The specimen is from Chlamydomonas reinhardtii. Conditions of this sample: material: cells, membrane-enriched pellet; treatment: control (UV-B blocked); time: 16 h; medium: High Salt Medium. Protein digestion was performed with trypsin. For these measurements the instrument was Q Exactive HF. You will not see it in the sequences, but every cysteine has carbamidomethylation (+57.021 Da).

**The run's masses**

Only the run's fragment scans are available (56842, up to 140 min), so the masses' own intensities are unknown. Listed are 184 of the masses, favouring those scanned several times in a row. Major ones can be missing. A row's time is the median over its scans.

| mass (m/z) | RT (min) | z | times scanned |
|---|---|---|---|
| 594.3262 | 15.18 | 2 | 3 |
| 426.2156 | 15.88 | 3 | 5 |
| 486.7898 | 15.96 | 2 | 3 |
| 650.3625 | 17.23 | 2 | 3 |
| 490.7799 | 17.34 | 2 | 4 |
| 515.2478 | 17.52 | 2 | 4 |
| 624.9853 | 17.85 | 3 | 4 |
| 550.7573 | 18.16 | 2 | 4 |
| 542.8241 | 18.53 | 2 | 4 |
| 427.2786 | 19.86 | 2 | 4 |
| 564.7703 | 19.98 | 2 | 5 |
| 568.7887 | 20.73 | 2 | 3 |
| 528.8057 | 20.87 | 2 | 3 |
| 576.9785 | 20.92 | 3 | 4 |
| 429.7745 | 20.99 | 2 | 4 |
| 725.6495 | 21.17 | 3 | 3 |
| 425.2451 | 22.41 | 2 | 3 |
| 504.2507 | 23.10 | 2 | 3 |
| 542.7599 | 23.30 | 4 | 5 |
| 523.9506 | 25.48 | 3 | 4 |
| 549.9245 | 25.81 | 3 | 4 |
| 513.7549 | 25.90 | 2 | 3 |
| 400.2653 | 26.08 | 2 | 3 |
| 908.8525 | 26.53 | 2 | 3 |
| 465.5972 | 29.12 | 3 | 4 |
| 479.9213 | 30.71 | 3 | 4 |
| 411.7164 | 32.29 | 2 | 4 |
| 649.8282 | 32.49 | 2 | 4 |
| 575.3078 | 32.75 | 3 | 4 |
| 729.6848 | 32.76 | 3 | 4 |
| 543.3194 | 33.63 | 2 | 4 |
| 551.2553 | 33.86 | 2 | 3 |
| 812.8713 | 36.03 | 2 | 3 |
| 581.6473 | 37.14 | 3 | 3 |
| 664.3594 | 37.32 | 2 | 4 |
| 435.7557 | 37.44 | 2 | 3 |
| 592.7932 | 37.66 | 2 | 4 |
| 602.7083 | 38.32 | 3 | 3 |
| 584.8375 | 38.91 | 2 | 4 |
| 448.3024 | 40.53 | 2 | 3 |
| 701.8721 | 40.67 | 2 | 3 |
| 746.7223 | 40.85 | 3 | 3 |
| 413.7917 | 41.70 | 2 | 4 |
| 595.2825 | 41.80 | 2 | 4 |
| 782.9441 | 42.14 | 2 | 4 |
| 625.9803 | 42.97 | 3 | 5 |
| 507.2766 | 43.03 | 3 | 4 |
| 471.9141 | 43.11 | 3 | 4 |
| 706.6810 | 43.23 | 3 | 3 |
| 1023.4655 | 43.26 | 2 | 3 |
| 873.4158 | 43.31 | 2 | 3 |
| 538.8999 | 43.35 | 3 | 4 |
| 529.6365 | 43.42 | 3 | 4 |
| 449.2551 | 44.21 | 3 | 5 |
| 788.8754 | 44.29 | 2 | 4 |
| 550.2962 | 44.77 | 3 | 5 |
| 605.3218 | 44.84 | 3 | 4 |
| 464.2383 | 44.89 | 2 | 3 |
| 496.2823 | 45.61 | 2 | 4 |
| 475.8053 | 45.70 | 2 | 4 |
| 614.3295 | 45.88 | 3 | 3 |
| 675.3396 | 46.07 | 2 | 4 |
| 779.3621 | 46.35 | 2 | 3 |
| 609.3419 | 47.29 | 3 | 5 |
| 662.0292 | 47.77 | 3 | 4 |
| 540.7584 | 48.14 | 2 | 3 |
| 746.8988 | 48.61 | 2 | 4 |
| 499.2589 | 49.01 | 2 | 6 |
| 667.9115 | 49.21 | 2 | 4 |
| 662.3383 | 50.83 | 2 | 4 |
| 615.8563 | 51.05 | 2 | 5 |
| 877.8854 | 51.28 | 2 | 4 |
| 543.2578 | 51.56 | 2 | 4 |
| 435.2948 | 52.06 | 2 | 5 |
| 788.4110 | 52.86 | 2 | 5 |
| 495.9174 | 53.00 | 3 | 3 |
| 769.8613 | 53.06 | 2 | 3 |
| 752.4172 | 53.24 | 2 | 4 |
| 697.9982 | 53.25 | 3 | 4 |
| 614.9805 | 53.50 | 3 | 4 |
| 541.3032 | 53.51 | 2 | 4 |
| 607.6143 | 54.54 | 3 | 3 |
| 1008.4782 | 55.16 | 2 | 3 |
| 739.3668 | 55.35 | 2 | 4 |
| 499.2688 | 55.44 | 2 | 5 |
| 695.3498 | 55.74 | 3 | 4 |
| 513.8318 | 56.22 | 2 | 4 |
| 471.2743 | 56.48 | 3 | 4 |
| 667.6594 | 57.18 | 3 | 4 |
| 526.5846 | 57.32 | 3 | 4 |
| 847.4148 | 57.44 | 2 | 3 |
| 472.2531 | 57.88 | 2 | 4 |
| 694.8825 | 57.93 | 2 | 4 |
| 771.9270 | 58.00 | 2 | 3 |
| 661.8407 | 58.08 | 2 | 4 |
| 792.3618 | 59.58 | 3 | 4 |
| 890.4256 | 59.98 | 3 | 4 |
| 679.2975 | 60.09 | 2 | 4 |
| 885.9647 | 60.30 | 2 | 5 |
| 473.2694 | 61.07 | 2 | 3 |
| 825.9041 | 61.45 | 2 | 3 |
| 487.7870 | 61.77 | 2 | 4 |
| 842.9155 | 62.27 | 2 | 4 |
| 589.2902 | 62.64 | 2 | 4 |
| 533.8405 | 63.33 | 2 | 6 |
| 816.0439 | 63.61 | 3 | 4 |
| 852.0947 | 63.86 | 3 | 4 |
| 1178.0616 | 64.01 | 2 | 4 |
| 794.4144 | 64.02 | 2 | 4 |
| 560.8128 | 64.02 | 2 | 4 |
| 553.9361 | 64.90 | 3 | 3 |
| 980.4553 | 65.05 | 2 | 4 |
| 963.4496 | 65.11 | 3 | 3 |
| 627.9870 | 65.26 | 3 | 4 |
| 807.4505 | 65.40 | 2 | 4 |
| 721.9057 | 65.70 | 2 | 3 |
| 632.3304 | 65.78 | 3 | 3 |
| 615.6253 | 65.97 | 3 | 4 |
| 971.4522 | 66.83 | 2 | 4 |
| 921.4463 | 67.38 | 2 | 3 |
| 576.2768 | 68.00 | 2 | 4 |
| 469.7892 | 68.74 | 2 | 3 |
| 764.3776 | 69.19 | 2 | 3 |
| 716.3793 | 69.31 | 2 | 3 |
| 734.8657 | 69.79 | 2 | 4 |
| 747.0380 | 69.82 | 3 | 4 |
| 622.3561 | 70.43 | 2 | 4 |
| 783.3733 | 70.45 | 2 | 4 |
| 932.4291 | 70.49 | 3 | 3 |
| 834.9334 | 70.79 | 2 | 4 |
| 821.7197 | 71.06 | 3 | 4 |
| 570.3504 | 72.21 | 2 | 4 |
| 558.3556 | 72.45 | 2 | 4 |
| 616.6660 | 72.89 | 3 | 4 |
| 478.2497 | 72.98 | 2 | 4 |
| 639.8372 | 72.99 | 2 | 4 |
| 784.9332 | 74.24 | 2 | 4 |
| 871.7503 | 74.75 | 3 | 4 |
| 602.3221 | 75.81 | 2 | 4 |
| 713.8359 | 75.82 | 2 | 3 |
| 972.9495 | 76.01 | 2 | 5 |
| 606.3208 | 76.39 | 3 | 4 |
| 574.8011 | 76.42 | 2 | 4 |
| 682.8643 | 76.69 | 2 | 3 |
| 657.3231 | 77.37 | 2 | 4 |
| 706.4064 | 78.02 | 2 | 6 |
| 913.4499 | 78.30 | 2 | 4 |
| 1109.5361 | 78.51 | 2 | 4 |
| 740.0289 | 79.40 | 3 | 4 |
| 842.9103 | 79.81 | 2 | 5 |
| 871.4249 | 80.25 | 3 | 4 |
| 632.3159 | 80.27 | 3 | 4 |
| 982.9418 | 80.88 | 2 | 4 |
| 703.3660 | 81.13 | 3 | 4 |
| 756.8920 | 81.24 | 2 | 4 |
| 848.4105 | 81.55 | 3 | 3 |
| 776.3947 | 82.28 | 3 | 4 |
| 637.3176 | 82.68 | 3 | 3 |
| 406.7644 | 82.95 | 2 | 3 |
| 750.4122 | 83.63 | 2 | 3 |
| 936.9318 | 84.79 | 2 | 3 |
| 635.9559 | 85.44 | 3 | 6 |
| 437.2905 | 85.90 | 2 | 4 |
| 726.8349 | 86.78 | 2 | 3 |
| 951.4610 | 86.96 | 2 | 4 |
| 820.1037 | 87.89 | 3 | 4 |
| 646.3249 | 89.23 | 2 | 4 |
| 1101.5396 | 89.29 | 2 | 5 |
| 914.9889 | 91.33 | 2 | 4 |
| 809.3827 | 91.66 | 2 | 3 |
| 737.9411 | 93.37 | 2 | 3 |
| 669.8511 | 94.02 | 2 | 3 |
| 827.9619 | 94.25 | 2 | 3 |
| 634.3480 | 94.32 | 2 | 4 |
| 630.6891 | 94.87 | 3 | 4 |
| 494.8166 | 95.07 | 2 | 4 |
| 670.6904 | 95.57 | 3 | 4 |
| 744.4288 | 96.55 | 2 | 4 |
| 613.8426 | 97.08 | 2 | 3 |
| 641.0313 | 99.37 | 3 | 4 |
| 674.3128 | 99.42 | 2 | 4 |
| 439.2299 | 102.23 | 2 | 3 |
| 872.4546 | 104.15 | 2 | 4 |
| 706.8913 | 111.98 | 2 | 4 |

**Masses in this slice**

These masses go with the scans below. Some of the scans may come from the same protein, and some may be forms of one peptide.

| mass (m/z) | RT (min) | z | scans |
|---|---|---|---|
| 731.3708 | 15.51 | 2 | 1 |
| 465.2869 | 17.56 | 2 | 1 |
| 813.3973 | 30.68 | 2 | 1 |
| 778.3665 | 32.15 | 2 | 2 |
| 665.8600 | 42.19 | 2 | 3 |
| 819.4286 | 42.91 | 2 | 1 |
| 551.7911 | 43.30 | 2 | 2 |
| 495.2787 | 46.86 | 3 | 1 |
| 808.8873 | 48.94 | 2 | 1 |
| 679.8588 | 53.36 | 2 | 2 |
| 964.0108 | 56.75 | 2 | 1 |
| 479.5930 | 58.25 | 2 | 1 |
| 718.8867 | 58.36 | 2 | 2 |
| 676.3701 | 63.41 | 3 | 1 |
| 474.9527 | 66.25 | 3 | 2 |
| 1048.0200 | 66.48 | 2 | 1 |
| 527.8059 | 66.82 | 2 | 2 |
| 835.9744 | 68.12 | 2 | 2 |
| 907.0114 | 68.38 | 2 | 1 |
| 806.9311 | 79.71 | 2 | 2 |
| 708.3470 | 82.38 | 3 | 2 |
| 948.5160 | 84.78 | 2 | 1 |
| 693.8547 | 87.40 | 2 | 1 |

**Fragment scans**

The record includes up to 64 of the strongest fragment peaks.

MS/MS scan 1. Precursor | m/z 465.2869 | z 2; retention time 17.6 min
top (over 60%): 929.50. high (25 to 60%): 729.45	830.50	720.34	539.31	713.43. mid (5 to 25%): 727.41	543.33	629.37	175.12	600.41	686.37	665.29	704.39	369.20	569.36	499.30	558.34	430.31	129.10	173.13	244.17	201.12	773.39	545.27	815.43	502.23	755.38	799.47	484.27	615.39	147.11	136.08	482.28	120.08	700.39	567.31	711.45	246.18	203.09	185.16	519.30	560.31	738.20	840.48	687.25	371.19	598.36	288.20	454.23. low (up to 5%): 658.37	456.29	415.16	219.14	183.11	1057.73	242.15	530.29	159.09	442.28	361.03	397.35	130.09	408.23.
Identified fragments: {"y1-H2O": 129.10, "y1-NH3": 130.09, "y1": 147.11, "a2": 173.13, "b2-H2O": 183.11, "b2": 201.12, "y4": 430.31, "y6": 600.41, "y7-H2O": 711.45, "y7": 729.45, "y8": 830.50}
Possible identities:
1. VTEAVALVK, probability 99%
Protein: Phosphate acetyltransferase (CHLRE_17g699000v5, A0A2K3CNT9)

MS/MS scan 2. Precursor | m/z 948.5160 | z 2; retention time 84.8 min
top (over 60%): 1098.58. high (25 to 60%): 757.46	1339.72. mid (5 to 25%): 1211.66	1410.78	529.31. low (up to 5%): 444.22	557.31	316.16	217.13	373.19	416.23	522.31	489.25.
Identified fragments: {"int(PFA)": 316.16, "int(PFAG)": 373.19, "int(PFAGA)": 444.22, "a6": 529.31, "b6": 557.31, "y7": 757.46, "y10": 1098.58, "y11": 1211.66, "y13": 1339.72}
Possible identities:
1. AGLPFAGALPEDPVLSSVR, probability 90%
Protein: Phosphate acetyltransferase (CHLRE_17g699000v5, A0A2K3CNT9)

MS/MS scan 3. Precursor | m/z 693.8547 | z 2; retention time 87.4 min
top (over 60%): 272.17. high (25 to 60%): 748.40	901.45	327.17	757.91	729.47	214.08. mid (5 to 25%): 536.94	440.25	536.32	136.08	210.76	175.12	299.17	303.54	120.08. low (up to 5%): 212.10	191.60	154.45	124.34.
Identified fragments: {"immonium F": 120.08, "y1": 175.12, "b2": 214.08, "y2": 272.17, "a3": 299.17, "b3": 327.17, "b4": 440.25}
Possible identities:
1. [Formyl]-GQLLENVFADPR, probability 40%
2. another sequence or form, probability 60%
Protein: Pyruvate dehydrogenase E1 component subunit alpha (CHLRE_02g099850v5, A0A2K3E272), if the peptide is right

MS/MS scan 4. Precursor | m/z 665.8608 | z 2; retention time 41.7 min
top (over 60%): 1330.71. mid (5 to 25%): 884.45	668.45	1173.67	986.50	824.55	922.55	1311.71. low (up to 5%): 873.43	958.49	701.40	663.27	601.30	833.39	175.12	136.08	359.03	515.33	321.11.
Identified fragments: {"immonium Y": 136.08, "y1": 175.12, "b2": 321.11, "b5": 663.27, "y6": 668.45, "y7": 824.55, "y8-NH3": 922.55, "a8": 958.49, "b8": 986.50, "y10": 1173.67, "precursor": 1330.71}
Possible identities:
1. [Formyl]-EYADRPLLLGR, probability 85%
2. another sequence or form, probability 15%
Protein: peptidylprolyl isomerase (CHLRE_03g189800v5, A8IRU6)

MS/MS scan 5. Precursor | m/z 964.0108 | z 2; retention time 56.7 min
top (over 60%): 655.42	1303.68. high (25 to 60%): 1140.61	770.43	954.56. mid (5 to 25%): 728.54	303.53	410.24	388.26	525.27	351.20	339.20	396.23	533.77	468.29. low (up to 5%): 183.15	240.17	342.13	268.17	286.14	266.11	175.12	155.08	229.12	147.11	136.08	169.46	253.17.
Identified fragments: {"immonium Y": 136.08, "y1": 147.11, "int(GP)": 155.08, "b2": 229.12, "int(GPI)": 268.17, "b3": 286.14, "int(PIQ)": 339.20, "y4": 388.26, "int(GPIQ)": 396.23, "y7": 655.42, "y8": 770.43, "y10": 954.56, "y12": 1140.61, "y13": 1303.68}
Possible identities:
1. VEGPIQYDAAIDPAVAAVK, probability 99%
Protein: Phosphate acetyltransferase (CHLRE_17g699000v5, A0A2K3CNT9)

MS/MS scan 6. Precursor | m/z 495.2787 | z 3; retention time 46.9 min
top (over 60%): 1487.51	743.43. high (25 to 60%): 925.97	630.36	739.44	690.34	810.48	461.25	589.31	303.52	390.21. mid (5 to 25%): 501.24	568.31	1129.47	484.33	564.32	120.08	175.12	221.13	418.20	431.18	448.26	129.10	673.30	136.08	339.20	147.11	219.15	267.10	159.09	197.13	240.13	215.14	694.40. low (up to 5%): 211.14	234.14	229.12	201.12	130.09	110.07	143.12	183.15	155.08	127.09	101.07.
Identified fragments: {"immonium Q": 101.07, "a2": 127.09, "b2": 155.08, "y1": 175.12, "y4": 390.21, "y5": 461.25, "b7": 568.31, "y6": 589.31, "y7": 690.34}
Possible identities:
1. GPSVAGVLLTQAGASR, probability 90%
Protein: Phosphate acetyltransferase (CHLRE_17g699000v5, A0A2K3CNT9)

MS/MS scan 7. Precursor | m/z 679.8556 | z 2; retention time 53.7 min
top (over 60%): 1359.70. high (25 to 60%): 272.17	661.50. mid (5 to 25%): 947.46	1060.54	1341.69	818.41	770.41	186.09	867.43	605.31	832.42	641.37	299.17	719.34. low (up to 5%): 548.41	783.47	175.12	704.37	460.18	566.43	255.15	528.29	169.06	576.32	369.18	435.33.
Identified fragments: {"b2-NH3": 169.06, "y1": 175.12, "b2": 186.09, "y2-NH3": 255.15, "y2": 272.17, "b3": 299.17, "y5": 605.31, "y6": 704.37, "y7": 818.41, "y8": 947.46, "y9": 1060.54}
Possible identities:
1. GQLLENVFADPR, probability 99%
Protein: Pyruvate dehydrogenase E1 component subunit alpha (CHLRE_02g099850v5, A0A2K3E272)

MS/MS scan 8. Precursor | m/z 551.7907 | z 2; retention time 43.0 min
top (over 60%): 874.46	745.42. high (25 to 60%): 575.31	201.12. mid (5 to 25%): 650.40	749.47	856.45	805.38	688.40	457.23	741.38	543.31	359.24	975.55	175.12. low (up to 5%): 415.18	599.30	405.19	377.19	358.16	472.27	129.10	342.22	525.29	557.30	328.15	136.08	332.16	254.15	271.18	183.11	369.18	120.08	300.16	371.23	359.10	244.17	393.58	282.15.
Identified fragments: {"y1": 175.12, "a2": 201.12, "y2-NH3": 271.18, "int(LEG-H2O)": 282.15, "int(LEG)": 300.16, "y3-NH3": 342.22, "b3": 358.16, "y3": 359.24, "b4": 415.18, "y5-H2O": 557.30, "y5": 575.31, "y6": 688.40, "y7": 745.42, "y8-H2O": 856.45, "y8": 874.46}
Possible identities:
1. DLEGISEALR, probability 99%
Protein: peptidylprolyl isomerase (CHLRE_03g189800v5, A8IRU6)

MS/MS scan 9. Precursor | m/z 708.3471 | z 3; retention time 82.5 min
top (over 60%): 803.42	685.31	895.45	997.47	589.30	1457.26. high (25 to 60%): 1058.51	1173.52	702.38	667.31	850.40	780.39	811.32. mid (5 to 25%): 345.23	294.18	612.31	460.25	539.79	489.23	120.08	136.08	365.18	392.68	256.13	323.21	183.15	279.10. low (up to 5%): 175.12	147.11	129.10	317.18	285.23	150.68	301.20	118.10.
Identified fragments: {"immonium F": 120.08, "immonium Y": 136.08, "y1": 175.12, "b2": 256.13, "y3": 345.23, "y4": 460.25, "int(PIYD)": 489.23, "y5": 589.30, "b6-H2O": 667.31, "b6": 685.31, "y6": 702.38, "y7": 803.42, "b8": 895.45, "b9": 1058.51, "b10": 1173.52}
Possible identities:
1. [Formyl]-VQGDKEPIYDFTLEDLGR, probability 90%
Protein: peptidylprolyl isomerase (CHLRE_03g189800v5, A8IRU6)

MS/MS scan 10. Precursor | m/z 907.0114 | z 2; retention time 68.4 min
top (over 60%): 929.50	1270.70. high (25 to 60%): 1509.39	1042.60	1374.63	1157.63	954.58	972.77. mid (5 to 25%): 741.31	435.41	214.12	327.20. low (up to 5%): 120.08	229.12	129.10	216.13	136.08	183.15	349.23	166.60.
Identified fragments: {"int(SK)": 216.13, "b2": 229.12, "y9": 929.50, "y10": 1042.60, "y11": 1157.63, "y12": 1270.70}
Possible identities:
1. LDVSKLDLPGLTSVAER, probability 90%
Protein: LciB (Pmp1, Q0ZAI6)

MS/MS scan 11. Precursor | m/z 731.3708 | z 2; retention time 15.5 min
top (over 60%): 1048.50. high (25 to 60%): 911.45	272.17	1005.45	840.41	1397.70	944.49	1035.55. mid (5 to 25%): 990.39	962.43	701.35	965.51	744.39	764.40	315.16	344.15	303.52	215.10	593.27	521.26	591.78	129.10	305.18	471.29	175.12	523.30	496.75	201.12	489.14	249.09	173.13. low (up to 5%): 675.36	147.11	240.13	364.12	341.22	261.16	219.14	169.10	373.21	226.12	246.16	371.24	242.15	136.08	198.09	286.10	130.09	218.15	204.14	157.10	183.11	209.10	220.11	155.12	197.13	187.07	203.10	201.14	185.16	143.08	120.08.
Identified fragments: {"immonium F": 120.08, "y1-H2O": 129.10, "y1-NH3": 130.09, "y1": 147.11, "a2": 173.13, "b2-H2O": 183.11, "b2": 201.12, "y2": 218.15, "y3": 305.18, "b3": 315.16, "y5": 521.26, "y8": 840.41, "y9": 911.45, "y10": 1048.50}
Possible identities:
1. SLNVHATAFSESAK, probability 99%
Protein: Large ribosomal subunit protein uL15/eL18 domain-containing protein (CHLRE_14g612450v5, A0A2K3CXF2)

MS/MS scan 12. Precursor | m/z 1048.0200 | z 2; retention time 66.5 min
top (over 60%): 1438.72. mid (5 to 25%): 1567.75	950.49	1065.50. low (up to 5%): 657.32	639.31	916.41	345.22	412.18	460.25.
Compared with scan 9, this peptide measures about 27.99 Da lighter. The peaks in common include scan 9's y3 and y4. Shifted by that mass: that scan's b6 to 657.32.
Identified fragments: {"y3": 345.22, "y4": 460.25, "b6-H2O": 639.31, "b6": 657.32, "y8": 950.49, "y9": 1065.50, "y12": 1438.72, "y13": 1567.75}
Possible identities:
1. VQGDKEPIYDFTLEDLGR, probability 90%
Protein: peptidylprolyl isomerase (CHLRE_03g189800v5, A8IRU6)

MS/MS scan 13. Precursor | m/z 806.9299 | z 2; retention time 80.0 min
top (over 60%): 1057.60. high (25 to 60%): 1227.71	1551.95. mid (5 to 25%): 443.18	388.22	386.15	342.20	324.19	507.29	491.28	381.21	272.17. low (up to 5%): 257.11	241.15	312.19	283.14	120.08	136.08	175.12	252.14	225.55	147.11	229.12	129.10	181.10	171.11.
Identified fragments: {"y1-H2O": 129.10, "y1": 147.11, "int(GI)": 171.11, "a2": 229.12, "b2": 257.11, "b3": 386.15, "y4": 388.22, "b4": 443.18, "y10": 1057.60, "y12": 1227.71}
Possible identities:
1. [Formyl]-DLEGISEALRIPGSK, probability 35%
2. another sequence or form, probability 65%
Protein: peptidylprolyl isomerase (CHLRE_03g189800v5, A8IRU6), if the peptide is right

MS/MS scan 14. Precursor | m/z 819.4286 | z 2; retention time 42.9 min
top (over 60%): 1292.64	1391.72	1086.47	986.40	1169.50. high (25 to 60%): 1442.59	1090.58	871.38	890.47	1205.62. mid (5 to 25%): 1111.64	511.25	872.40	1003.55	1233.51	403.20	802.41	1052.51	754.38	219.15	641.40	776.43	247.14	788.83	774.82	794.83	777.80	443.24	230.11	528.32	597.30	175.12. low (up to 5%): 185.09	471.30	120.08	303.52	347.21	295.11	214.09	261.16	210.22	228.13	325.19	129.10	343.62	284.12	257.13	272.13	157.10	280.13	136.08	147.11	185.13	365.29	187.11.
Identified fragments: {"immonium F": 120.08, "y1": 175.12, "a2": 219.15, "b2": 247.14, "y4-NH3": 471.30, "y7": 776.43, "y8": 890.47, "y9": 1003.55, "y10": 1090.58, "y11": 1205.62, "y12": 1292.64, "y13": 1391.72}
Possible identities:
1. FVVSDSLNSNSVTLR, probability 99%
Protein: Protein kinase domain-containing protein (CHLRE_13g566450v5, A0A2K3CZC6)

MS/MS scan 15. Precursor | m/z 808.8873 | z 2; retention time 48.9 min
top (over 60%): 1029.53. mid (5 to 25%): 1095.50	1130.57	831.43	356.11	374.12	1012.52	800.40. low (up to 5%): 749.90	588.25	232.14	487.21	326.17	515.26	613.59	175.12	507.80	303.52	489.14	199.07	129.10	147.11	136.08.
Identified fragments: {"y1": 175.12, "y2": 232.14, "b3-H2O": 356.11, "b3": 374.12, "b4": 487.21, "y10++": 515.26, "b5": 588.25, "y8": 831.43, "y10": 1029.53, "y11": 1130.57}
Possible identities:
1. [Formyl]-ESELTPTGSNLLDGR, probability 35%
2. another sequence or form, probability 65%
Protein: peptidylprolyl isomerase (CHLRE_03g189800v5, A8IRU6), if the peptide is right

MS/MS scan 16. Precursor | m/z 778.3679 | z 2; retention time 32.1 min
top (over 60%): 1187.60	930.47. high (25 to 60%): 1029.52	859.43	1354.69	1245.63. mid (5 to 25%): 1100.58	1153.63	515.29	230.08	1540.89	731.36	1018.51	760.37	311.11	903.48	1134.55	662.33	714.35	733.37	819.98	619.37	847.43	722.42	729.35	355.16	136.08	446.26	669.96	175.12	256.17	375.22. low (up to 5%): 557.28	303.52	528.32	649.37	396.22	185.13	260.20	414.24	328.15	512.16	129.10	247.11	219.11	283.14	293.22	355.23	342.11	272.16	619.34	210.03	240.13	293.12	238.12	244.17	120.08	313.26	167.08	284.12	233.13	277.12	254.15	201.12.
Identified fragments: {"y1-H2O": 129.10, "immonium Y": 136.08, "b2-CH4SO": 247.11, "y2": 260.20, "b2": 311.11, "y3": 375.22, "y4": 446.26, "y5-H2O": 557.28, "y6": 662.33, "y7": 733.37, "y9": 903.48, "y12": 1245.63}
Possible identities:
1. YM[Oxidation]IDNGLASEADIK, probability 90%
Protein: Pyruvate dehydrogenase E1 component subunit alpha (CHLRE_02g099850v5, A0A2K3E272)
Likely also present: LAAISAVAGATDSPGVR (2+), giving y1 175.12, b2 185.13, b3 256.17, y5 515.29, y9 859.43, y10 930.47, y13 1187.60

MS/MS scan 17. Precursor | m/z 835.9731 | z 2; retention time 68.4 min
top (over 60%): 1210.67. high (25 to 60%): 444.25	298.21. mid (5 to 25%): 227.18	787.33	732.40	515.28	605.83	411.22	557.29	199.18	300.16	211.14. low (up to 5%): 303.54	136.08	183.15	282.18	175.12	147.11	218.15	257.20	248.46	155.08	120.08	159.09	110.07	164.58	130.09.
Identified fragments: {"y1-NH3": 130.09, "immonium Y": 136.08, "y1": 147.11, "int(PL-CO)": 183.15, "a2": 199.18, "int(PL)": 211.14, "y2": 218.15, "b2": 227.18, "int(PLA)": 282.18, "b3": 298.21, "int(PLAE)": 411.22, "y4": 444.25, "y5": 515.28, "y12++": 605.83, "y12": 1210.67}
Possible identities:
1. LLAYPLAETLAAPEAK, probability 90%
Protein: glutamate--tRNA ligase (CHLRE_07g313700v5, A0A2K3DII9)

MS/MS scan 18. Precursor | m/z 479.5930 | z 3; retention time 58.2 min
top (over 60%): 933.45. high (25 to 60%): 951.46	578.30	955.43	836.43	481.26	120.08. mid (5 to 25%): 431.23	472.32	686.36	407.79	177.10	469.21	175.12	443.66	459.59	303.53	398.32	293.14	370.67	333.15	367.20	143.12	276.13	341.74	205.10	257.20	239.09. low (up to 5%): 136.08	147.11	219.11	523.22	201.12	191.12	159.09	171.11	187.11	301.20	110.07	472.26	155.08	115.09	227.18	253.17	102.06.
Identified fragments: {"immonium F": 120.08, "y1": 175.12, "b2": 276.13, "b3": 333.15, "y3": 431.23, "y4": 578.30}
Possible identities:
1. FQGVVSQLFQQR, probability 90%
Protein: ATP-dependent Clp protease proteolytic subunit (CHLRE_12g486100v5, A8IL21)

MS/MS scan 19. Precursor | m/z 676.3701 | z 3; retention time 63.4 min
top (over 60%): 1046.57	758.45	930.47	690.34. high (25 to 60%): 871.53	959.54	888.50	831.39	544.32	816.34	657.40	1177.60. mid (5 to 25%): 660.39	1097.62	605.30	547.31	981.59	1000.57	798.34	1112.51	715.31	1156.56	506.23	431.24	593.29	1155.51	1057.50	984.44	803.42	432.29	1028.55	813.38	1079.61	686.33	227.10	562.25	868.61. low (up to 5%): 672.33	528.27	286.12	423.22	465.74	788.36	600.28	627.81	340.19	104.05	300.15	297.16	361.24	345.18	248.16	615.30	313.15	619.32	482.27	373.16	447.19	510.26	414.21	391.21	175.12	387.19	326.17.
Identified fragments: {"y1": 175.12, "int(DPL)": 326.17, "int(PEL)": 340.19, "int(PGVH)": 391.21, "y3-NH3": 414.21, "int(PLDP)": 423.22, "y3": 431.24, "b9++": 465.74, "int(PGVHD)": 506.23, "y4": 544.32, "b6": 605.30, "y5": 657.40, "y6": 758.45, "y7": 871.53, "b9": 930.47, "y8": 1000.57, "y9-H2O": 1079.61, "y9": 1097.62, "b11": 1156.56}
Possible identities:
1. VPGVHDPLDPELTILQQR, probability 99%
Protein: LciB (Pmp1, Q0ZAI6)
Likely also present: AHYDLDTPAQLLPPSFDK (3+), giving y5 593.29, y6 690.34, b6 715.31, y7 803.42, b9 984.44

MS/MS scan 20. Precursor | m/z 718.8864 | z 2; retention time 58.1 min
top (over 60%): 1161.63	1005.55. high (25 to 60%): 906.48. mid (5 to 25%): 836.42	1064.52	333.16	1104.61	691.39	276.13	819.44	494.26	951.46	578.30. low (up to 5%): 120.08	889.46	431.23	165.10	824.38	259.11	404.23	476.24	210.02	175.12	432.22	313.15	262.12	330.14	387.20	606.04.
The same neutral mass as scan 18, in a different charge state and at about the same time. Recurring here: scan 18's b2, b3, y1, y3 and y4.
Identified fragments: {"immonium F": 120.08, "y1": 175.12, "b2-NH3": 259.11, "b2": 276.13, "b3": 333.16, "a4": 404.23, "y3": 431.23, "b4": 432.22, "y4": 578.30, "y5": 691.39, "y6": 819.44, "y7-NH3": 889.46, "y7": 906.48, "y8": 1005.55, "y9": 1104.61, "y10": 1161.63}
Possible identities:
1. FQGVVSQLFQQR, probability 99%
Protein: ATP-dependent Clp protease proteolytic subunit (CHLRE_12g486100v5, A8IL21)

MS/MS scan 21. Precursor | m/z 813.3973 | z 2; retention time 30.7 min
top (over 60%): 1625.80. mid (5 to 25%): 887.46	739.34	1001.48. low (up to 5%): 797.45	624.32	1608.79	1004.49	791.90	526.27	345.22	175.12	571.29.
Identified fragments: {"y1": 175.12, "y4": 526.27, "b6": 739.34, "y7": 887.46, "b8": 1001.48, "precursor": 1625.80}
Possible identities:
1. [Gln->pyro-Glu]-QLRQDDYVVSTYR, probability 90%
Protein: Pyruvate dehydrogenase E1 component subunit alpha (CHLRE_02g099850v5, A0A2K3E272)

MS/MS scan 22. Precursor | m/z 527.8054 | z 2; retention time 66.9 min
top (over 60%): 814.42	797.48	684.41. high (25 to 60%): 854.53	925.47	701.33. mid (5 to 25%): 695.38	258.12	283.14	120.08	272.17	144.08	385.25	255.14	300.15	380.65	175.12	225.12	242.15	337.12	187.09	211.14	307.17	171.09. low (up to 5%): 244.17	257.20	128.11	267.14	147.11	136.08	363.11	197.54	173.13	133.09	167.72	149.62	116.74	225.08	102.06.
Identified fragments: {"y1": 175.12, "y2-NH3": 255.14, "b2": 258.12, "y2": 272.17, "int(ALD)": 300.15, "y3": 385.25, "y6": 684.41, "y7": 797.48}
Possible identities:
1. AWIALDLPR, probability 99%
Protein: Bms1-type G domain-containing protein (CHLRE_10g445600v5, A0A2K3DAU6)

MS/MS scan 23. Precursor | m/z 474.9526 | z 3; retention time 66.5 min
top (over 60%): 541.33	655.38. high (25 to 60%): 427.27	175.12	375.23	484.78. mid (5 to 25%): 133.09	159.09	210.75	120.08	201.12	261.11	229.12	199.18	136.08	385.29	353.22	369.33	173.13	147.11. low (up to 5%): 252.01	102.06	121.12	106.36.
Identified fragments: {"y1": 175.12, "a2": 201.12, "b2": 229.12, "y8++": 427.27, "y9++": 484.78, "y10++": 541.33, "y12++": 655.38}
Possible identities:
1. IDILDAALLRPGR, probability 99%
Protein: AAA+ ATPase domain-containing protein (CHLRE_04g216600v5, A0A2K3DTA6)

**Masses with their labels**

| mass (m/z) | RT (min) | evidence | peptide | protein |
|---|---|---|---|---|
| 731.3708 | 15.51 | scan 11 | SLNVHATAFSESAK | Large ribosomal subunit protein uL15/eL18 domain-containing protein (A0A2K3CXF2) |
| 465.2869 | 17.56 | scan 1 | VTEAVALVK | Phosphate acetyltransferase (A0A2K3CNT9) |
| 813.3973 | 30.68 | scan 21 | [Gln->pyro-Glu]-QLRQDDYVVSTYR | Pyruvate dehydrogenase E1 component subunit alpha (A0A2K3E272) |
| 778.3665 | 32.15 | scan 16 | YM[Oxidation]IDNGLASEADIK | Pyruvate dehydrogenase E1 component subunit alpha (A0A2K3E272) |
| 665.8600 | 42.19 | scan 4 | [Formyl]-EYADRPLLLGR | peptidylprolyl isomerase (A8IRU6) |
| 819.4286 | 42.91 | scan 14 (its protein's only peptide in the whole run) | FVVSDSLNSNSVTLR | Protein kinase domain-containing protein (A0A2K3CZC6) (rests on one peptide) |
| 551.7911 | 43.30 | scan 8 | DLEGISEALR | peptidylprolyl isomerase (A8IRU6) |
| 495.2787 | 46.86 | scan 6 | GPSVAGVLLTQAGASR | Phosphate acetyltransferase (A0A2K3CNT9) |
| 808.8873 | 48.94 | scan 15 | [Formyl]-ESELTPTGSNLLDGR (only a guess) | peptidylprolyl isomerase (A8IRU6), if the peptide is right |
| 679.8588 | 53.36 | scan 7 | GQLLENVFADPR | Pyruvate dehydrogenase E1 component subunit alpha (A0A2K3E272) |
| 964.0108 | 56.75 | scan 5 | VEGPIQYDAAIDPAVAAVK | Phosphate acetyltransferase (A0A2K3CNT9) |
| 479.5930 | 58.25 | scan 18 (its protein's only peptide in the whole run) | FQGVVSQLFQQR | ATP-dependent Clp protease proteolytic subunit (A8IL21) (rests on one peptide) |
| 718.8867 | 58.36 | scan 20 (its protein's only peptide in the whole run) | FQGVVSQLFQQR | ATP-dependent Clp protease proteolytic subunit (A8IL21) (rests on one peptide) |
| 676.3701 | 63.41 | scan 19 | VPGVHDPLDPELTILQQR | Pmp1 |
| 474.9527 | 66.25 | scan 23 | IDILDAALLRPGR | AAA+ ATPase domain-containing protein (A0A2K3DTA6) |
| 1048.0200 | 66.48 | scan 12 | VQGDKEPIYDFTLEDLGR | peptidylprolyl isomerase (A8IRU6) |
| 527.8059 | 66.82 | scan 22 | AWIALDLPR | Bms1-type G domain-containing protein (A0A2K3DAU6) |
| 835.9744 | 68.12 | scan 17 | LLAYPLAETLAAPEAK | glutamate--tRNA ligase (A0A2K3DII9) |
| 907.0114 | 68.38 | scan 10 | LDVSKLDLPGLTSVAER | Pmp1 |
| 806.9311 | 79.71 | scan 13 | [Formyl]-DLEGISEALRIPGSK (only a guess) | peptidylprolyl isomerase (A8IRU6), if the peptide is right |
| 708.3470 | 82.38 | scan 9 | [Formyl]-VQGDKEPIYDFTLEDLGR | peptidylprolyl isomerase (A8IRU6) |
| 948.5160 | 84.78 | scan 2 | AGLPFAGALPEDPVLSSVR | Phosphate acetyltransferase (A0A2K3CNT9) |
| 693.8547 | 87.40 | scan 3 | [Formyl]-GQLLENVFADPR (only a guess) | Pyruvate dehydrogenase E1 component subunit alpha (A0A2K3E272), if the peptide is right |

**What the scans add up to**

- Scans 1, 2, 5 and 6: 4 peptides of Phosphate acetyltransferase (CHLRE_17g699000v5, A0A2K3CNT9). These scans cover residues 260-278, 351-366, 692-700 and 708-726 of its 816 residues.
- Scans 4, 8, 9 and 12: 3 peptides of peptidylprolyl isomerase (CHLRE_03g189800v5, A8IRU6). These scans cover residues 104-113, 208-218 and 306-323 of its 413 residues. Scans 13 and 15 may belong here too.
- Scans 7, 16 and 21: 3 peptides of Pyruvate dehydrogenase E1 component subunit alpha (CHLRE_02g099850v5, A0A2K3E272). These scans cover residues 160-172, 391-404 and 430-441 of its 466 residues. Scan 3 may belong here too.
- Scans 10 and 19: 2 peptides of LciB (Pmp1, Q0ZAI6). These scans cover residues 225-242 and 252-268 of its 448 residues.